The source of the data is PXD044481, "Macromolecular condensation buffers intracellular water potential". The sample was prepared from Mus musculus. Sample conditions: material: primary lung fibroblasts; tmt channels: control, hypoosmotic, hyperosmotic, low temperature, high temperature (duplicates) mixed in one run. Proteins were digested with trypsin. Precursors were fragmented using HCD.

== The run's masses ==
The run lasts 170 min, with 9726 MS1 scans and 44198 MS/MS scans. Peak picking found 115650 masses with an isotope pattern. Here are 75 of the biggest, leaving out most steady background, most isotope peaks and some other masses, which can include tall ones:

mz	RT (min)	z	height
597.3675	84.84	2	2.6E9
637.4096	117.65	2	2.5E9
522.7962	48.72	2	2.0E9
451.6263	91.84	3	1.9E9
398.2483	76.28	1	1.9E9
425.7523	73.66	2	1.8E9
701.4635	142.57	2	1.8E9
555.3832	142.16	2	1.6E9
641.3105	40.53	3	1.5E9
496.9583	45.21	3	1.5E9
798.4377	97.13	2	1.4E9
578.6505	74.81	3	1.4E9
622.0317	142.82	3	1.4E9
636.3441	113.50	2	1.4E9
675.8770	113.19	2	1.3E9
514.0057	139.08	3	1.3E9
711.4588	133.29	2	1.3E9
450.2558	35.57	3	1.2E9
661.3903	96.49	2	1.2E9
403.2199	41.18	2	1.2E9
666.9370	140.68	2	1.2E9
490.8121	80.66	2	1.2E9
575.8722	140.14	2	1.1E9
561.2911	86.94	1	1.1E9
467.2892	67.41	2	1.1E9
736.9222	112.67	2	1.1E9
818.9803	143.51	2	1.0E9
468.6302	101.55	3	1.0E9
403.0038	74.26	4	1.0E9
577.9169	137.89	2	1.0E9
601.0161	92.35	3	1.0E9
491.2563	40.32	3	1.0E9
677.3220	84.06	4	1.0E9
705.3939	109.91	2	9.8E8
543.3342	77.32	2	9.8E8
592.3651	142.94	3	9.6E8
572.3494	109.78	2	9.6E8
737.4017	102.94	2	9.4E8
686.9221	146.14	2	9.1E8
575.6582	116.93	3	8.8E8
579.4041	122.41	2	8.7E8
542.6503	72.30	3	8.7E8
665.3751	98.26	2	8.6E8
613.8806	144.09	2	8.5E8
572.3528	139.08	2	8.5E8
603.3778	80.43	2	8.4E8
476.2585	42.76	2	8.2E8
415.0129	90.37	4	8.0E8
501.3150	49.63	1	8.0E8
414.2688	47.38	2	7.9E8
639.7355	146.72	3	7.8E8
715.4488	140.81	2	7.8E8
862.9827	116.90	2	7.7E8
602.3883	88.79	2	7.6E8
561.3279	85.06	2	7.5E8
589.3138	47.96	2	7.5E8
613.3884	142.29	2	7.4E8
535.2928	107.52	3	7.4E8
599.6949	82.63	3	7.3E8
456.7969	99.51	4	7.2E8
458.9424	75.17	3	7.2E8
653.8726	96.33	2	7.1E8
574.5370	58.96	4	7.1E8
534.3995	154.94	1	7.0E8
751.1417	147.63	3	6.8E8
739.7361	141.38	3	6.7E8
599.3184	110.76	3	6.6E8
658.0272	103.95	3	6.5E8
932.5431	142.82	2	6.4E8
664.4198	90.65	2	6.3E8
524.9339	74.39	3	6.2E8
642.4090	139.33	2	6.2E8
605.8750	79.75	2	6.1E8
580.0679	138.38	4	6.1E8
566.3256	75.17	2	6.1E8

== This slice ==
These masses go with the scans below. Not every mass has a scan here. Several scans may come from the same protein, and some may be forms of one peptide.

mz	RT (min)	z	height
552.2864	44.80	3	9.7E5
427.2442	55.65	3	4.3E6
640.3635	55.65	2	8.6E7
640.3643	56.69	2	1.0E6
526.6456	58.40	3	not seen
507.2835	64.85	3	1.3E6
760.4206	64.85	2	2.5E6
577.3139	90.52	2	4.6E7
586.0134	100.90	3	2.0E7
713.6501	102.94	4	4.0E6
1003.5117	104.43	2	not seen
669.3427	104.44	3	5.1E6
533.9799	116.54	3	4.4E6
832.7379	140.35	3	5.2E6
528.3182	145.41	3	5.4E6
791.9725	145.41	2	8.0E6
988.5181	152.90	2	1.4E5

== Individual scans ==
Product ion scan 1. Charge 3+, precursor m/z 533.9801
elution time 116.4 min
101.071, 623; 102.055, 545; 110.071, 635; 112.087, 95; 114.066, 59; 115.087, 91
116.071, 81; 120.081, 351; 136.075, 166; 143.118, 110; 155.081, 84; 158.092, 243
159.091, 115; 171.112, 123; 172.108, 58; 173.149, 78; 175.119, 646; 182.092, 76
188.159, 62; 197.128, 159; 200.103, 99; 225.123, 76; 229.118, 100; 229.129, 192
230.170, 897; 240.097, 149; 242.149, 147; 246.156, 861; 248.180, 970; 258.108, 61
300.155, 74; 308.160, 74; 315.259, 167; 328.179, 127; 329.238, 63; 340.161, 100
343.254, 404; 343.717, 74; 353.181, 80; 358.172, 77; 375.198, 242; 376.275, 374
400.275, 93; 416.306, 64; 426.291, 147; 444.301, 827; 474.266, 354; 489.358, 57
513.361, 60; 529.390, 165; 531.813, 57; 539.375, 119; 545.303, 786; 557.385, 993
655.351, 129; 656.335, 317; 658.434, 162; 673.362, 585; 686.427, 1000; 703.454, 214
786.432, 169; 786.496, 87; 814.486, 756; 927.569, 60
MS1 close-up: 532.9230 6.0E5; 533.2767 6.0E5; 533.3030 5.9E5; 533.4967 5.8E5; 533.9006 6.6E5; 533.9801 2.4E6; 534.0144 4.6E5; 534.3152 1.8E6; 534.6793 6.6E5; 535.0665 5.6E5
Peaks accounted for: 175.119 (y1+ +R); 246.156 (y2+ +A); 375.198 (y3+ +E); 474.266 (y4+ +V); 545.303 (y5+ +A); 673.362 (y6+ +Q); 343.254 (b1+ +(+229.16)-L); 444.301 (b2+ +T); 557.385 (b3+ +L); 686.427 (b4+ +E); 814.486 (b5+ +Q); 927.569 (b6+ +L); 158.092 (y1-NH3+); 229.129 (y2-NH3+); 358.172 (y3-NH3+); 655.351 (y6-H2O+); 656.335 (y6-NH3+); 328.179 (y6-H2O++); 426.291 (b2-H2O+); 539.375 (b3-H2O+); 315.259 (a1+); 416.306 (a2+); 529.390 (a3+); 658.434 (a4+); 786.496 (a5+); 143.118 (int(AV-CO)); 171.112 (int(AV)); 172.108 (int(QA-CO)); 200.103 (int(QA)); 229.118 (int(VE)); 240.097 (int(EQ-H2O)); 242.149 (int(QL)); 258.108 (int(EQ)); 300.155 (int(AVE)); 101.071 (imm Q); 102.055 (imm E); 112.087 (imm R-NH3); 230.170 (cleaved tag)
Putative IDs:
* (+229.16)-LTLEQLQAVEAR (confidence 0.99)
Source protein: U8 snoRNA-decapping enzyme (Nudt16, Q6P3D0)

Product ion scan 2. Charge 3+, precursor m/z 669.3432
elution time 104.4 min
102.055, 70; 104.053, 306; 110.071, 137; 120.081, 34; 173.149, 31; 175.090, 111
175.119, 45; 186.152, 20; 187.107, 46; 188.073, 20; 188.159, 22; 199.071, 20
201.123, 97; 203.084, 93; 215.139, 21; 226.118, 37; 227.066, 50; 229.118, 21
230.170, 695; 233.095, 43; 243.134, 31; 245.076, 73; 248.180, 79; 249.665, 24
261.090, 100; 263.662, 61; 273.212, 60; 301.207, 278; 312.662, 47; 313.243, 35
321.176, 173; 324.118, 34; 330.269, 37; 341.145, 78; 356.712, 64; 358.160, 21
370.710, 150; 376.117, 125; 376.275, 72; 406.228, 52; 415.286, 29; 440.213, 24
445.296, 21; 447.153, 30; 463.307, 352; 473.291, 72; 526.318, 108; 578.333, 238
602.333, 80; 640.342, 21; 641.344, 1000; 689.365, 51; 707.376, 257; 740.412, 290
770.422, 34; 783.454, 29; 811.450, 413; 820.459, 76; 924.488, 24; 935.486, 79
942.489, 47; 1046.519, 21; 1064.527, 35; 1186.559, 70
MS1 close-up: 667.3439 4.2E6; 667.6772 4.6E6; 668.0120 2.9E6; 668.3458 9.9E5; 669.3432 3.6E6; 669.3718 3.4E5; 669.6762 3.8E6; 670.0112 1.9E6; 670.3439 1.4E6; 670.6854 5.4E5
Peaks accounted for: 463.307 (y2+ +K(+229.16)S); 578.333 (y3+ +D); 707.376 (y4+ +E); 820.459 (y5+ +L); 935.486 (y6+ +D); 1064.527 (y7+ +E); 301.207 (b1+ +(+229.16)-A); 526.318 (b3+ +PQ); 641.344 (b4+ +D); 740.412 (b5+ +V); 811.450 (b6+ +A); 942.489 (b7+ +M); 1186.559 (b9+ +ED); 445.296 (y2-H2O+); 689.365 (y4-H2O+); 1046.519 (y7-H2O+); 924.488 (b7-H2O+); 273.212 (a1+); 783.454 (a6+); 175.090 (int(AM-CO)); 201.123 (int(DL-CO)); 203.084 (int(AM)); 215.139 (int(LE-CO)); 226.118 (int(PQ)); 227.066 (int(ED-H2O)); 229.118 (int(DL)); 233.095 (int(ME-CO)); 243.134 (int(LE)); 245.076 (int(ED)); 261.090 (int(ME)); 341.145 (int(PQD)); 358.160 (int(EDL)); 376.117 (int(MED)); 440.213 (int(PQDV)); 447.153 (int(AMED)); 473.291 (int(DK(+229.16))); 602.333 (int(EDK(+229.16))); 102.055 (imm E); 104.053 (imm M); 230.170 (cleaved tag)
Putative IDs:
* (+229.16)-APQDVAMEDLEDK(+229.16)S (confidence 0.99)
Source protein: Uncharacterized protein C11orf98 homolog (Q9D937)

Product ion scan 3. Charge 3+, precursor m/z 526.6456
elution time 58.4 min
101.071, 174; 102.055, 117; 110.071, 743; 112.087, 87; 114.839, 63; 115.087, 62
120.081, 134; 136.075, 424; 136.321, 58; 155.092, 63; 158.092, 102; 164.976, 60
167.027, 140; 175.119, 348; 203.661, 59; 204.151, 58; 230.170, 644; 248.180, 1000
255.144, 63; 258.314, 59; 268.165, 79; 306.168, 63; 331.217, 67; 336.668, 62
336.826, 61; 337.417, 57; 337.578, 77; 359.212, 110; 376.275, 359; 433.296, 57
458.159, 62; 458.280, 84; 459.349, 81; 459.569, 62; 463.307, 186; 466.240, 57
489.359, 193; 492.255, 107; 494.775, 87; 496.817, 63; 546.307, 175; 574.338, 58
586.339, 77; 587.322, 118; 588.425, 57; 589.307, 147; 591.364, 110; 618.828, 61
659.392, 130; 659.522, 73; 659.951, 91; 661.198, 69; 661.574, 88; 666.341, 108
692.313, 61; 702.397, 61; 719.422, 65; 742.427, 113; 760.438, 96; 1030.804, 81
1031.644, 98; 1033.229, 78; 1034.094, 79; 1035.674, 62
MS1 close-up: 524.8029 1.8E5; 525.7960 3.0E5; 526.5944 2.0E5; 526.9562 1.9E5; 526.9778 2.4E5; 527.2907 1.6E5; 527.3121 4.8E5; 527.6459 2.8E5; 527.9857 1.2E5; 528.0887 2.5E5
Peaks accounted for: 376.275 (y1+ +K(+229.16)); 463.307 (y2+ +S); 591.364 (y3+ +Q); 719.422 (y4+ +Q); 331.217 (b1+ +(+229.16)-T); 546.307 (b3+ +SQ); 659.392 (b4+ +L); 760.438 (b5+ +T); 574.338 (y3-NH3+); 702.397 (y4-NH3+); 742.427 (b5-H2O+); 101.071 (imm Q); 230.170 (cleaved tag)
Putative IDs:
* (+229.16)-TSQLTVQQSK(+229.16) (confidence 0.99)
Source protein: Zinc finger CCCH domain-containing protein 11A (Zc3h11a, Q6NZF1)

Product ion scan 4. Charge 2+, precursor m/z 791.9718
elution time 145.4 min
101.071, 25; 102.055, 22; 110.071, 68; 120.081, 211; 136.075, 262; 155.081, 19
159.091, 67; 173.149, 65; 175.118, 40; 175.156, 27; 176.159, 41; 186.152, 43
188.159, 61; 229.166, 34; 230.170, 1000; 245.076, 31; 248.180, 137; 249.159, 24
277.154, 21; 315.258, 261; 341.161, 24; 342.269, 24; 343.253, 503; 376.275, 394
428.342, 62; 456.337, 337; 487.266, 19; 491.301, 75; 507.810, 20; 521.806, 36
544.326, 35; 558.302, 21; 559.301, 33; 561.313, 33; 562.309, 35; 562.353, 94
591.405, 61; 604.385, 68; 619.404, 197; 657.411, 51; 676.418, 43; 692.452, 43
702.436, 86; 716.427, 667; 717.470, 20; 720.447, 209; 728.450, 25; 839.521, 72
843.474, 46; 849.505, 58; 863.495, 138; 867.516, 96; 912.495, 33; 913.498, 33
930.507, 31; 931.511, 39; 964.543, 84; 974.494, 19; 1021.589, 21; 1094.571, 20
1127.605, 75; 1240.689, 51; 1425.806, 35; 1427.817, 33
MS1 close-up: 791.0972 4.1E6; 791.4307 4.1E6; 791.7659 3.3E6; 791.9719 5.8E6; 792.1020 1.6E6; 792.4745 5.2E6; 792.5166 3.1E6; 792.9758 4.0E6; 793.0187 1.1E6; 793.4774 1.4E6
Peaks accounted for: 376.275 (y1+ +K(+229.16)); 562.353 (y2+ +W); 716.427 (y4+ +PG); 863.495 (y5+ +F); 964.543 (y6+ +T); 1127.605 (y7+ +Y); 1240.689 (y8+ +L); 343.253 (b1+ +(+229.16)-L); 456.337 (b2+ +L); 619.404 (b3+ +Y); 720.447 (b4+ +T); 867.516 (b5+ +F); 1021.589 (b7+ +PG); 702.436 (b4-H2O+); 849.505 (b5-H2O+); 315.258 (a1+); 428.342 (a2+); 591.405 (a3+); 692.452 (a4+); 839.521 (a5+); 155.081 (int(PG)); 249.159 (int(LY-CO)); 277.154 (int(LY)); 341.161 (int(PGW)); 120.081 (imm F); 136.075 (imm Y); 159.091 (imm W); 230.170 (cleaved tag)
Putative IDs:
* (+229.16)-LLYTFPGWK(+229.16) (confidence 0.99)
Source protein: WD repeat domain 36 (Wdr36, Q3TAQ9)
Probably mixed in: (+229.16)-LGGSLADSYLDEGFLLDK(+229.16), 3+, precursor 791.10. Ions: 491.301 (y2+); 544.326 (b4+); 604.385 (y3+); 657.411 (b5+); 717.470 (y4+); 728.450 (b6+); 843.474 (b7+); 930.507 (b8+)

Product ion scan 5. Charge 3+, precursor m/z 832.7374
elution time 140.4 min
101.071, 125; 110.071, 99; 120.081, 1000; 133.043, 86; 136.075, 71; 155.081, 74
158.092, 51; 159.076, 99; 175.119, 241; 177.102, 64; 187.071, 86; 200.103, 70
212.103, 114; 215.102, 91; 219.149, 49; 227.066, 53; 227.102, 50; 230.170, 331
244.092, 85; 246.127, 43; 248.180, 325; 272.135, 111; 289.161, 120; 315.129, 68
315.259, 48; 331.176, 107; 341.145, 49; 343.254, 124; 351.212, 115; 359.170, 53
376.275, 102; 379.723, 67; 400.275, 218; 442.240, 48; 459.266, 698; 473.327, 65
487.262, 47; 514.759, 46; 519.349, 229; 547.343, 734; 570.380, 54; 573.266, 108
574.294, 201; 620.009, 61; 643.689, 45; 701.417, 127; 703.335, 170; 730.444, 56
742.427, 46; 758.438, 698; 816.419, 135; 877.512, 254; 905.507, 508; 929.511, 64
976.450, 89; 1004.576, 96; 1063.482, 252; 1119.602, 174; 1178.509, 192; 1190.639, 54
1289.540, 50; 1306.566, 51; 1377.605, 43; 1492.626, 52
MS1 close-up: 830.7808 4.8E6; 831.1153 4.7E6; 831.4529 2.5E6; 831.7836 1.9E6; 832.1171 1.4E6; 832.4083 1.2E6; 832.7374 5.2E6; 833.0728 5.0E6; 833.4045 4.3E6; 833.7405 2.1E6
Peaks accounted for: 175.119 (y1+ +R); 289.161 (y2+ +N); 459.266 (y4+ +GL); 574.294 (y5+ +D); 703.335 (y6+ +E); 816.419 (y7+ +L); 976.450 (y8+ +C(+57.02)); 1063.482 (y9+ +S); 1178.509 (y10+ +D); 1306.566 (y11+ +Q); 1377.605 (y12+ +A); 1492.626 (y13+ +D); 343.254 (b1+ +(+229.16)-L); 400.275 (b2+ +G); 547.343 (b3+ +F); 701.417 (b5+ +PG); 758.438 (b6+ +G); 905.507 (b7+ +F); 1004.576 (b8+ +V); 1119.602 (b9+ +D); 1190.639 (b10+ +A); 158.092 (y1-NH3+); 272.135 (y2-NH3+); 442.240 (y4-NH3+); 1289.540 (y11-NH3+); 315.259 (a1+); 519.349 (a3+); 730.444 (a6+); 877.512 (a7+); 155.081 (int(PG)); 159.076 (int(DA-CO)); 187.071 (int(DA)); 200.103 (int(AQ)); 212.103 (int(PGG)); 215.102 (int(VD)); 244.092 (int(QD)); 315.129 (int(DAQ)); 359.170 (int(GFPG)); 573.266 (int(PGGFVD)); 101.071 (imm Q); 120.081 (imm F); 133.043 (imm C(cam)); 230.170 (cleaved tag)
Putative IDs:
* (+229.16)-LGFPGGFVDAQDSC(+57.02)LEDGLNR (confidence 0.99)
Source protein: U8 snoRNA-decapping enzyme (Nudt16, Q6P3D0)

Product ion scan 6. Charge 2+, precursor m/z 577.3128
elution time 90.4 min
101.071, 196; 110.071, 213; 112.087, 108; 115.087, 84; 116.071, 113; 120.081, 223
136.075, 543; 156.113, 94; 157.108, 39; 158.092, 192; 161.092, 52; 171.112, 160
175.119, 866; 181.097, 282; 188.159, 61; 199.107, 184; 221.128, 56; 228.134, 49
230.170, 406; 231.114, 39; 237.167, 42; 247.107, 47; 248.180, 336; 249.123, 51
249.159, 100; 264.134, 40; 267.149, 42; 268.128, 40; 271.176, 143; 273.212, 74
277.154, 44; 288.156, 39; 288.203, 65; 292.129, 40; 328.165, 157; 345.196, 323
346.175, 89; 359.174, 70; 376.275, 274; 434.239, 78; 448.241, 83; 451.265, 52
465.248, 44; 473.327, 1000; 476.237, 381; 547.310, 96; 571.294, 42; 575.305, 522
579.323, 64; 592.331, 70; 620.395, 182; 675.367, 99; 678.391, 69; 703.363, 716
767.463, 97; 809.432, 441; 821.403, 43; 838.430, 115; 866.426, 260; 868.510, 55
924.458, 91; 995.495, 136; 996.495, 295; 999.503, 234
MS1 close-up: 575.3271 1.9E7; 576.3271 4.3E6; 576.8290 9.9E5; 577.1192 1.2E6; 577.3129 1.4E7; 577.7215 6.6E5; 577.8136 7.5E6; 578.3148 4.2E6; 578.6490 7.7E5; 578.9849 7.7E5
Peaks accounted for: 175.119 (y1+ +R); 288.203 (y2+ +L); 451.265 (y3+ +Y); 579.323 (y4+ +Q); 678.391 (y5+ +V); 809.432 (y6+ +M); 345.196 (b1+ +(+229.16)-D); 476.237 (b2+ +M); 575.305 (b3+ +V); 703.363 (b4+ +Q); 866.426 (b5+ +Y); 157.108 (y1-H2O+); 158.092 (y1-NH3+); 271.176 (y2-NH3+); 434.239 (y3-NH3+); 448.241 (a2+); 547.310 (a3+); 675.367 (a4+); 838.430 (a5+); 228.134 (int(VQ)); 231.114 (int(MV)); 249.159 (int(YL-CO)); 264.134 (int(QY-CO)); 277.154 (int(YL)); 292.129 (int(QY)); 359.174 (int(MVQ)); 101.071 (imm Q); 112.087 (imm R-NH3); 136.075 (imm Y); 230.170 (cleaved tag)
Putative IDs:
* (+229.16)-DMVQYLR (confidence 0.99)
Source protein: Isoamyl acetate-hydrolyzing esterase 1 homolog (Iah1, Q9DB29)

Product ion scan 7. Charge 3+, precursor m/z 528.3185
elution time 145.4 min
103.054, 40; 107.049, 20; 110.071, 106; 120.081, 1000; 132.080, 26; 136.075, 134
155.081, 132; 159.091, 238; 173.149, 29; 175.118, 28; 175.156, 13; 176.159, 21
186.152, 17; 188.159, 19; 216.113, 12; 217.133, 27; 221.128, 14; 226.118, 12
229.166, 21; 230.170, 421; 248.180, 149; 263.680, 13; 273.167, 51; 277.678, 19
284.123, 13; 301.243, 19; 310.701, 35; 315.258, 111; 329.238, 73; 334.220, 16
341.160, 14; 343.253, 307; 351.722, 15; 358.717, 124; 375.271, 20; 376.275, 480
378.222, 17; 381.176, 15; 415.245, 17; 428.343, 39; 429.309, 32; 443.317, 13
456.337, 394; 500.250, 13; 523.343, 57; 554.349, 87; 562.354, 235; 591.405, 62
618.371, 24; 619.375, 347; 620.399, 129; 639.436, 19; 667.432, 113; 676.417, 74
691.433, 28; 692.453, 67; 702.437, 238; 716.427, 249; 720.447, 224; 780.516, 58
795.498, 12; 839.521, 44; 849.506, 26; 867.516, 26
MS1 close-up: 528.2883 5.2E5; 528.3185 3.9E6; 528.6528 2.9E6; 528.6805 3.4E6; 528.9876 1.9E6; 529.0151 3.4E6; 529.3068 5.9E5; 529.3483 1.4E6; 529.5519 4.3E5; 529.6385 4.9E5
Same neutral mass as scan 4, at another charge and at about the same time. Recurring here: that scan's b1+, b2+, b4+, b5+, y1+, y2+ and y4+.
Peaks accounted for: 376.275 (y1+ +K(+229.16)); 562.354 (y2+ +W); 619.375 (y3+ +G); 716.427 (y4+ +P); 358.717 (y4++); 343.253 (b1+ +(+229.16)-L); 456.337 (b2+ +L); 720.447 (b4+ +YT); 867.516 (b5+ +F); 273.167 (y2-NH3++); 702.437 (b4-H2O+); 849.506 (b5-H2O+); 315.258 (a1+); 428.343 (a2+); 591.405 (a3+); 692.453 (a4+); 839.521 (a5+); 155.081 (int(PG)); 341.160 (int(PGW)); 120.081 (imm F); 136.075 (imm Y); 159.091 (imm W); 230.170 (cleaved tag)
Putative IDs:
* (+229.16)-LLYTFPGWK(+229.16) (confidence 0.99)
Source protein: WD repeat domain 36 (Wdr36, Q3TAQ9)
Probably mixed in: (+229.16)-VPQLLIAPFK(+229.16), 3+, precursor 528.68. Ions: 523.343 (y2+); 554.349 (b3+); 620.399 (y3+); 667.432 (b4+); 691.433 (y4+); 780.516 (b5+)

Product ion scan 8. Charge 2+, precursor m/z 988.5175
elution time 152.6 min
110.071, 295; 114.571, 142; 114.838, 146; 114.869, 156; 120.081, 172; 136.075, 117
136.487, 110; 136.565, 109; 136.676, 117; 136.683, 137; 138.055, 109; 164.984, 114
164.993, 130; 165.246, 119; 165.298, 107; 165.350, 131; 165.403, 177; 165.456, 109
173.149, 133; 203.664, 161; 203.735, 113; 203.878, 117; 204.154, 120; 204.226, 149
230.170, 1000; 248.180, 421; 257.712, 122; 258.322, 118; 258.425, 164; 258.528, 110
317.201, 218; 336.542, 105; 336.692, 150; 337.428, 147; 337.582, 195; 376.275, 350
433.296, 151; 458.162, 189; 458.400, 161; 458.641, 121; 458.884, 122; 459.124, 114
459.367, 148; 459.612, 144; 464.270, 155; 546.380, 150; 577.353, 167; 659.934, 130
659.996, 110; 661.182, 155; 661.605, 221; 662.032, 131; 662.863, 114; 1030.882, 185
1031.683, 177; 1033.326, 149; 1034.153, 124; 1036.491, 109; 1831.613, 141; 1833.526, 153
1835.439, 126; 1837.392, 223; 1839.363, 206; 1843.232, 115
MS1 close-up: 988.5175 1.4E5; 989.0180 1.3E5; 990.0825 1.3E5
Peaks accounted for: -
Putative IDs: not identified

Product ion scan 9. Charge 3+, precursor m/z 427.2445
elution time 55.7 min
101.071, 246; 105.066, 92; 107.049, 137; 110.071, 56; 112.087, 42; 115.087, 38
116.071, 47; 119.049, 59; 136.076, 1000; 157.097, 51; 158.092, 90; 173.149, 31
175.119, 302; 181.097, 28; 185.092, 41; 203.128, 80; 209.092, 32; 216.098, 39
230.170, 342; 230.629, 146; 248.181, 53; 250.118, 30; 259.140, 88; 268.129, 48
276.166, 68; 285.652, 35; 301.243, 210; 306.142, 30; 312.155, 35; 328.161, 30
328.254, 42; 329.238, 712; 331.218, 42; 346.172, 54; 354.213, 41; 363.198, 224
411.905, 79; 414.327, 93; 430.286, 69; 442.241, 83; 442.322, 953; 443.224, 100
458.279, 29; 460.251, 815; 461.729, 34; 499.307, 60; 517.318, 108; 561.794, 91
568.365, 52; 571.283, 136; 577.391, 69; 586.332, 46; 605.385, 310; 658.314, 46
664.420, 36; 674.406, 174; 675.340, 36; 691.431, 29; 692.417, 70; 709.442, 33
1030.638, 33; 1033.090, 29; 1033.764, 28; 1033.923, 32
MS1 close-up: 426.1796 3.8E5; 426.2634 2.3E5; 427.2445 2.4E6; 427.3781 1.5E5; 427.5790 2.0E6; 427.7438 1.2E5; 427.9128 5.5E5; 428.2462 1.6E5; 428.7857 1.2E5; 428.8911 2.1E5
Peaks accounted for: 175.119 (y1+ +R); 276.166 (y2+ +T); 363.198 (y3+ +S); 460.251 (y4+ +P); 230.629 (y4++); 675.340 (y6+ +SQ); 329.238 (b1+ +(+229.16)-V); 442.322 (b2+ +I); 605.385 (b3+ +Y); 692.417 (b4+ +S); 158.092 (y1-NH3+); 259.140 (y2-NH3+); 346.172 (y3-NH3+); 442.241 (y4-H2O+); 443.224 (y4-NH3+); 571.283 (y5-NH3+); 285.652 (y5-H2O++); 658.314 (y6-NH3+); 674.406 (b4-H2O+); 301.243 (a1+); 414.327 (a2+); 577.391 (a3+); 664.420 (a4+); 157.097 (int(PS-CO)); 185.092 (int(PS)); 216.098 (int(SQ)); 101.071 (imm Q); 112.087 (imm R-NH3); 136.076 (imm Y); 230.170 (cleaved tag)
Putative IDs:
* (+229.16)-VIYSQPSTR (confidence 0.99)
Source protein: Junctional adhesion molecule A (F11r, O88792)

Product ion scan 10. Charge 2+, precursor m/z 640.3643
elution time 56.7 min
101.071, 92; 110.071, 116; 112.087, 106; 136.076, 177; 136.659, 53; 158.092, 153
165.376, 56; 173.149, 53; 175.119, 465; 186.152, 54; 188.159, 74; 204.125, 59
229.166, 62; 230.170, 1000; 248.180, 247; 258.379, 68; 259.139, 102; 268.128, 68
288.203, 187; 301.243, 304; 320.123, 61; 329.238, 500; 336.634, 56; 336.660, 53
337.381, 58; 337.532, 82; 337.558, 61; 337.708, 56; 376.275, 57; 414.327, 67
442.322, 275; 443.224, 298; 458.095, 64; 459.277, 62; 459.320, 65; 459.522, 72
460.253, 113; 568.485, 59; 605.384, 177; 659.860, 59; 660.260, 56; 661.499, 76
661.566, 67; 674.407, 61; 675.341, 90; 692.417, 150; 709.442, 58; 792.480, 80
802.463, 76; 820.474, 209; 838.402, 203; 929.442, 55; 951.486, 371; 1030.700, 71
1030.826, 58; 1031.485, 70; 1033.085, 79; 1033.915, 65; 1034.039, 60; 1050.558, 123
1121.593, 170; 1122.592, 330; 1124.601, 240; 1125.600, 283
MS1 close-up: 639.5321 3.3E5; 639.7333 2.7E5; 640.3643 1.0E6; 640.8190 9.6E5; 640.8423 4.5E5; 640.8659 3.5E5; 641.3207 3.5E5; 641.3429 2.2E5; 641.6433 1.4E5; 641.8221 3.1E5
Same neutral mass as scan 9, in a different charge state. Recurring here: that scan's b1+, b2+, b3+, b4+, y1+, y4+ and y6+.
Peaks accounted for: 175.119 (y1+ +R); 460.253 (y4+ +PST); 675.341 (y6+ +SQ); 838.402 (y7+ +Y); 951.486 (y8+ +I); 329.238 (b1+ +(+229.16)-V); 442.322 (b2+ +I); 605.384 (b3+ +Y); 692.417 (b4+ +S); 820.474 (b5+ +Q); 158.092 (y1-NH3+); 259.139 (y2-NH3+); 443.224 (y4-NH3+); 674.407 (b4-H2O+); 802.463 (b5-H2O+); 301.243 (a1+); 414.327 (a2+); 792.480 (a5+); 101.071 (imm Q); 112.087 (imm R-NH3); 136.076 (imm Y); 230.170 (cleaved tag)
Putative IDs:
* (+229.16)-VIYSQPSTR (confidence 0.99)
Source protein: Junctional adhesion molecule A (F11r, O88792)

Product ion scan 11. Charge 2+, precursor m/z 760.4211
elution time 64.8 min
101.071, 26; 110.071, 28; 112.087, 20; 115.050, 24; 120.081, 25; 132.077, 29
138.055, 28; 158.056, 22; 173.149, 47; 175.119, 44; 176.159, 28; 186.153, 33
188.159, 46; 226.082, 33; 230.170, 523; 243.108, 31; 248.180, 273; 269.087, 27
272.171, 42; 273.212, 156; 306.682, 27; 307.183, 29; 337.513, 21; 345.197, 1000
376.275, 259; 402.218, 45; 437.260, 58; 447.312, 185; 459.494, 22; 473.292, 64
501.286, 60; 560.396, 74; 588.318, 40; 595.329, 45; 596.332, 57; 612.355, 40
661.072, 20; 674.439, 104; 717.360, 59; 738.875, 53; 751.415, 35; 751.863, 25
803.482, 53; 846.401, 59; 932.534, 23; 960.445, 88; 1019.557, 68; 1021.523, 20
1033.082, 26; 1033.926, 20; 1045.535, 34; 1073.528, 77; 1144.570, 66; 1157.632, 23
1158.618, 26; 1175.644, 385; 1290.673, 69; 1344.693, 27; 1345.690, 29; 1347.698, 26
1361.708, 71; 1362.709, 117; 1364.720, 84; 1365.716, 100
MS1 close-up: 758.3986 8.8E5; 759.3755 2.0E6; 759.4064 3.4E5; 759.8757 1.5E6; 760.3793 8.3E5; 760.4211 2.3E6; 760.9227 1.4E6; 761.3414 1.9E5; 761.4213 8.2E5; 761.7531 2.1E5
Peaks accounted for: 376.275 (y1+ +K(+229.16)); 447.312 (y2+ +A); 560.396 (y3+ +L); 674.439 (y4+ +N); 803.482 (y5+ +E); 1019.557 (y7+ +SE); 1175.644 (y9+ +GV); 345.197 (b1+ +(+229.16)-N(+0.98)); 402.218 (b2+ +G); 501.286 (b3+ +V); 588.318 (b4+ +S); 717.360 (b5+ +E); 846.401 (b6+ +E); 960.445 (b7+ +N); 1073.528 (b8+ +L); 1144.570 (b9+ +A); 1157.632 (y9-H2O+); 1158.618 (y9-NH3+); 473.292 (a3+); 1045.535 (a8+); 751.415 (p-H2O++); 230.170 (cleaved tag)
Putative IDs:
* (+229.16)-N(+0.98)GVSEENLAK(+229.16) (confidence 0.99)
Source protein: Syntaxin-binding protein 2 (Stxbp2, Q64324)

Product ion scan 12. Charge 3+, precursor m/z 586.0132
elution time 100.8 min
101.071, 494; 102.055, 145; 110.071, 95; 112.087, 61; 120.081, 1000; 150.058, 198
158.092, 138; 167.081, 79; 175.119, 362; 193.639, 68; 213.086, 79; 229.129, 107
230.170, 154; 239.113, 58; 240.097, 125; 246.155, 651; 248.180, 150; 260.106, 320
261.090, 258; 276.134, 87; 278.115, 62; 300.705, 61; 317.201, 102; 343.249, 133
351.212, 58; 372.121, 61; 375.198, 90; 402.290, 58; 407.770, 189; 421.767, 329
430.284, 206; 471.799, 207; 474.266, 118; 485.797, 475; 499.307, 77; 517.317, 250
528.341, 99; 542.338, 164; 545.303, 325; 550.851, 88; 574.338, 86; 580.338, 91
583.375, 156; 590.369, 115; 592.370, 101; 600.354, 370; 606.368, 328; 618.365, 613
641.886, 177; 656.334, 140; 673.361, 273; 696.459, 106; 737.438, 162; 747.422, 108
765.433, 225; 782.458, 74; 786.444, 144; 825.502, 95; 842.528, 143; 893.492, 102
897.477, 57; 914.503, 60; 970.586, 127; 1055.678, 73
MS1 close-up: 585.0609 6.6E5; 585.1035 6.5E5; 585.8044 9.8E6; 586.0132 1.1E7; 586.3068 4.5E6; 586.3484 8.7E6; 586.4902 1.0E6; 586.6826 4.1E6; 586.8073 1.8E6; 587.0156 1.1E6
Compared with scan 1, the neutral mass is about 156.10 Da heavier. Shared peaks include scan 1's y1+, y2+, y3+, y4+, y5+ and y6+. Moved by the same mass: that scan's b4+ to 842.528 (b5+ here), b5+ to 970.586 (b6+ here).
Peaks accounted for: 175.119 (y1+ +R); 246.155 (y2+ +A); 375.198 (y3+ +E); 474.266 (y4+ +V); 545.303 (y5+ +A); 673.361 (y6+ +Q); 786.444 (y7+ +L); 914.503 (y8+ +Q); 193.639 (b1++ +(+229.16)-R); 300.705 (b3++ +LT); 842.528 (b5+ +LE); 421.767 (b5++); 970.586 (b6+ +Q); 485.797 (b6++); 542.338 (b7++ +L); 606.368 (b8++ +Q); 641.886 (b9++ +A); 158.092 (y1-NH3+); 229.129 (y2-NH3+); 656.334 (y6-NH3+); 897.477 (y8-NH3+); 583.375 (b3-NH3+); 696.459 (b4-NH3+); 825.502 (b5-NH3+); 747.422 (b11-NH3++); 782.458 (b12-H2O++); 580.338 (p-NH3+++); 101.071 (imm Q); 102.055 (imm E); 112.087 (imm R-NH3); 230.170 (cleaved tag)
Putative IDs:
* (+229.16)-RLTLEQLQAVEAR (confidence 0.99)
Source protein: U8 snoRNA-decapping enzyme (Nudt16, Q6P3D0)

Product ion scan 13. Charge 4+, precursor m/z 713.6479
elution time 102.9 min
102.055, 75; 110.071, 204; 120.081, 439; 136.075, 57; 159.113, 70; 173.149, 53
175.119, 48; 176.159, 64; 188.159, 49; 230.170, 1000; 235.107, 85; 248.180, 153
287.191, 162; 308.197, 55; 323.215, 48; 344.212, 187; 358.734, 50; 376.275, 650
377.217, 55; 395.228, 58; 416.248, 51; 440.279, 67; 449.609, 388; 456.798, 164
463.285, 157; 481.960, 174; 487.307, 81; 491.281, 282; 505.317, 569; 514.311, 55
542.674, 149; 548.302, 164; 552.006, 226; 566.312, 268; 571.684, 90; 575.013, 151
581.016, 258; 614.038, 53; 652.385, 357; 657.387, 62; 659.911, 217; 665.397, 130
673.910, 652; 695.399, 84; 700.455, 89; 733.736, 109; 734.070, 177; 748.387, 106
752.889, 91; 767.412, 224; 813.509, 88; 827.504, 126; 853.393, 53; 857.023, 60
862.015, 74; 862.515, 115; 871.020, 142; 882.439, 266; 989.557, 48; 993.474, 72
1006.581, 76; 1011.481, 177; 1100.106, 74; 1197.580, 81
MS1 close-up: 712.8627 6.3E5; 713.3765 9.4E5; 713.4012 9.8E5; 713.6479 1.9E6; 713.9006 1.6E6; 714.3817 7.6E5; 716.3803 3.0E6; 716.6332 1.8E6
Peaks accounted for: 376.275 (y1+ +K(+229.16)); 505.317 (y2+ +E); 652.385 (y3+ +F); 767.412 (y4+ +D); 882.439 (y5+ +D); 1011.481 (y6+ +E); 1197.580 (y8+ +SV); 752.889 (y11++ +PPL); 416.248 (b6++); 989.557 (b8+ +TG); 673.910 (b9++ +K(+229.16)); 449.609 (b9+++); 481.960 (b10+++ +P); 514.311 (b11+++ +P); 827.504 (b12++ +L); 552.006 (b12+++); 871.020 (b13++ +S); 581.016 (b13+++); 614.038 (b14+++ +V); 695.399 (b16+++ +ED); 1100.106 (b17++ +D); 733.736 (b17+++); 487.307 (y2-H2O+); 993.474 (y6-H2O+); 665.397 (b9-NH3++); 862.015 (b13-H2O++); 308.197 (int(PPL)); 395.228 (int(PPLS)); 102.055 (imm E); 120.081 (imm F); 230.170 (cleaved tag); 734.070 (b17+++ iso1); 862.515 (b13-H2O++ iso1)
Putative IDs:
* (+229.16)-RLSSASTGK(+229.16)PPLSVEDDFEK(+229.16) at M+1 (confidence 0.99)
Source protein: Zinc finger CCCH domain-containing protein 11A (Zc3h11a, Q6NZF1)

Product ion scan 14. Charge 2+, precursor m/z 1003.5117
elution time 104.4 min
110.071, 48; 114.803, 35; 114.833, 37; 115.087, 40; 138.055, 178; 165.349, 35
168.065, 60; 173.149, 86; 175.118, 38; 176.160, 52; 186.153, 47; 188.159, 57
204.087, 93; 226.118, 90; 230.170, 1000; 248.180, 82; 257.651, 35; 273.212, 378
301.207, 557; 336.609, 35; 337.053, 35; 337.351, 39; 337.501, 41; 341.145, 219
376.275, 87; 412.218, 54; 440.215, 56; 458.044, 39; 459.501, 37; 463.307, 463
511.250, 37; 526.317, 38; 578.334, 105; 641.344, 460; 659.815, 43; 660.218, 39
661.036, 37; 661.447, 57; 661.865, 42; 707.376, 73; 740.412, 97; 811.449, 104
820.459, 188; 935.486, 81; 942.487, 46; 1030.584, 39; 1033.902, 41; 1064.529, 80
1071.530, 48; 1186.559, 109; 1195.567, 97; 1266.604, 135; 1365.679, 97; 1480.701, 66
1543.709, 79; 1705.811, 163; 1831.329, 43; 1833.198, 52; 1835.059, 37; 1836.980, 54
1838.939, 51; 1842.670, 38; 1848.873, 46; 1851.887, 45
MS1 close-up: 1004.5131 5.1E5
Same neutral mass as scan 2, in a different charge state and at about the same time. Recurring here: that scan's b7+, b9+, y2+, y3+, y4+, y5+, y6+ and y7+.
Peaks accounted for: 463.307 (y2+ +K(+229.16)S); 578.334 (y3+ +D); 707.376 (y4+ +E); 820.459 (y5+ +L); 935.486 (y6+ +D); 1064.529 (y7+ +E); 1195.567 (y8+ +M); 1266.604 (y9+ +A); 1365.679 (y10+ +V); 1480.701 (y11+ +D); 1705.811 (y13+ +PQ); 301.207 (b1+ +(+229.16)-A); 526.317 (b3+ +PQ); 641.344 (b4+ +D); 740.412 (b5+ +V); 811.449 (b6+ +A); 942.487 (b7+ +M); 1071.530 (b8+ +E); 1186.559 (b9+ +D); 1543.709 (b12+ +LED); 273.212 (a1+); 226.118 (int(PQ)); 341.145 (int(PQD)); 440.215 (int(PQDV)); 511.250 (int(PQDVA)); 230.170 (cleaved tag)
Putative IDs:
* (+229.16)-APQDVAMEDLEDK(+229.16)S (confidence 0.99)
Source protein: Uncharacterized protein C11orf98 homolog (Q9D937)

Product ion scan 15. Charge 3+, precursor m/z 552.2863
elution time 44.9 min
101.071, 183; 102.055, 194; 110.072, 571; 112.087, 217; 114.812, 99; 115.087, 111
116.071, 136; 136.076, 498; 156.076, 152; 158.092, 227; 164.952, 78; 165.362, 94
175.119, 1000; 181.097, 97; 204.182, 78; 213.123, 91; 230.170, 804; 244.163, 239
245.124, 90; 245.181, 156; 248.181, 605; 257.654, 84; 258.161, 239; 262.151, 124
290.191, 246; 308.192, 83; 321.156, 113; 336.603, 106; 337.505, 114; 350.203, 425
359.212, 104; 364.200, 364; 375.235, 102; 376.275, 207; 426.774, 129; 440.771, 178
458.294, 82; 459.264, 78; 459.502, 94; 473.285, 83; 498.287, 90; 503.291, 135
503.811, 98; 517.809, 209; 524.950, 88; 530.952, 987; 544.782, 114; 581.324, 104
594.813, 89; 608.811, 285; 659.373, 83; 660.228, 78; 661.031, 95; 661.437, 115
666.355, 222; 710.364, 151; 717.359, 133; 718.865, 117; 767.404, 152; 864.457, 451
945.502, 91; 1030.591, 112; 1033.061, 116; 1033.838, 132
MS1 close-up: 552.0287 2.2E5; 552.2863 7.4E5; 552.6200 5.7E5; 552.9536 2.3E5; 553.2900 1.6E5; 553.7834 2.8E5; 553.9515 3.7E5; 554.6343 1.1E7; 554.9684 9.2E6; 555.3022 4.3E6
Peaks accounted for: 175.119 (y1+ +R); 262.151 (y2+ +S); 375.235 (y3+ +L); 503.291 (y4+ +Q); 666.355 (y5+ +Y); 767.404 (y6+ +T); 864.457 (y7+ +P); 359.212 (b1+ +(+229.16)-E); 258.161 (b2++ +R); 158.092 (y1-NH3+); 245.124 (y2-NH3+); 498.287 (b2-NH3+); 530.952 (p-CH4SO+++); 101.071 (imm Q); 102.055 (imm E); 112.087 (imm R-NH3); 136.076 (imm Y); 230.170 (cleaved tag)
Putative IDs:
* (+229.16)-ERM(+15.99)EPTYQLSR (confidence 0.99)
Source protein: Syntaxin-binding protein 2 (Stxbp2, Q64324)

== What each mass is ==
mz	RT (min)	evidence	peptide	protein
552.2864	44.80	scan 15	(+229.16)-ERM(+15.99)EPTYQLSR	Stxbp2
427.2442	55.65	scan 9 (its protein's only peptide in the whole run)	(+229.16)-VIYSQPSTR	F11r (rests on one peptide)
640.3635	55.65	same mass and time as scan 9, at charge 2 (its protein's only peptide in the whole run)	(+229.16)-VIYSQPSTR	F11r (rests on one peptide)
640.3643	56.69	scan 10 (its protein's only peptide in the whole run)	(+229.16)-VIYSQPSTR	F11r (rests on one peptide)
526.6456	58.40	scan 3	(+229.16)-TSQLTVQQSK(+229.16)	Zc3h11a
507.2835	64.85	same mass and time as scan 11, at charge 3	(+229.16)-N(+0.98)GVSEENLAK(+229.16)	Stxbp2
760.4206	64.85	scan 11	(+229.16)-N(+0.98)GVSEENLAK(+229.16)	Stxbp2
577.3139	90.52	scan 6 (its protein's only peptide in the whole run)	(+229.16)-DMVQYLR	Iah1 (rests on one peptide)
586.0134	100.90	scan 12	(+229.16)-RLTLEQLQAVEAR	Nudt16
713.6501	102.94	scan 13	(+229.16)-RLSSASTGK(+229.16)PPLSVEDDFEK(+229.16) at M+1	Zc3h11a
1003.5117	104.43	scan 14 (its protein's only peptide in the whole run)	(+229.16)-APQDVAMEDLEDK(+229.16)S	Uncharacterized protein C11orf98 homolog (Q9D937) (rests on one peptide)
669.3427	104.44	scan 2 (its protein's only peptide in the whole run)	(+229.16)-APQDVAMEDLEDK(+229.16)S	Uncharacterized protein C11orf98 homolog (Q9D937) (rests on one peptide)
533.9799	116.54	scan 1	(+229.16)-LTLEQLQAVEAR	Nudt16
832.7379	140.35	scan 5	(+229.16)-LGFPGGFVDAQDSC(+57.02)LEDGLNR	Nudt16
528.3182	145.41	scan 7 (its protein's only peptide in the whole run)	(+229.16)-LLYTFPGWK(+229.16)	Wdr36 (rests on one peptide)
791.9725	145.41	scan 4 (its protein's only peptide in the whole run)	(+229.16)-LLYTFPGWK(+229.16)	Wdr36 (rests on one peptide)
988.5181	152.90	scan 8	not assigned	-

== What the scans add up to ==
- Scans 1, 5 and 12: 3 peptides of U8 snoRNA-decapping enzyme (Nudt16, Q6P3D0). These scans cover residues 55-75 and 114-126 of its 195 residues.
- Scans 3 and 13: 2 peptides of Zinc finger CCCH domain-containing protein 11A (Zc3h11a, Q6NZF1). These scans cover residues 115-124 and 738-757 of its 792 residues.
- Scans 11 and 15: 2 peptides of Syntaxin-binding protein 2 (Stxbp2, Q64324). These scans cover residues 415-424 and 464-474 of its 593 residues.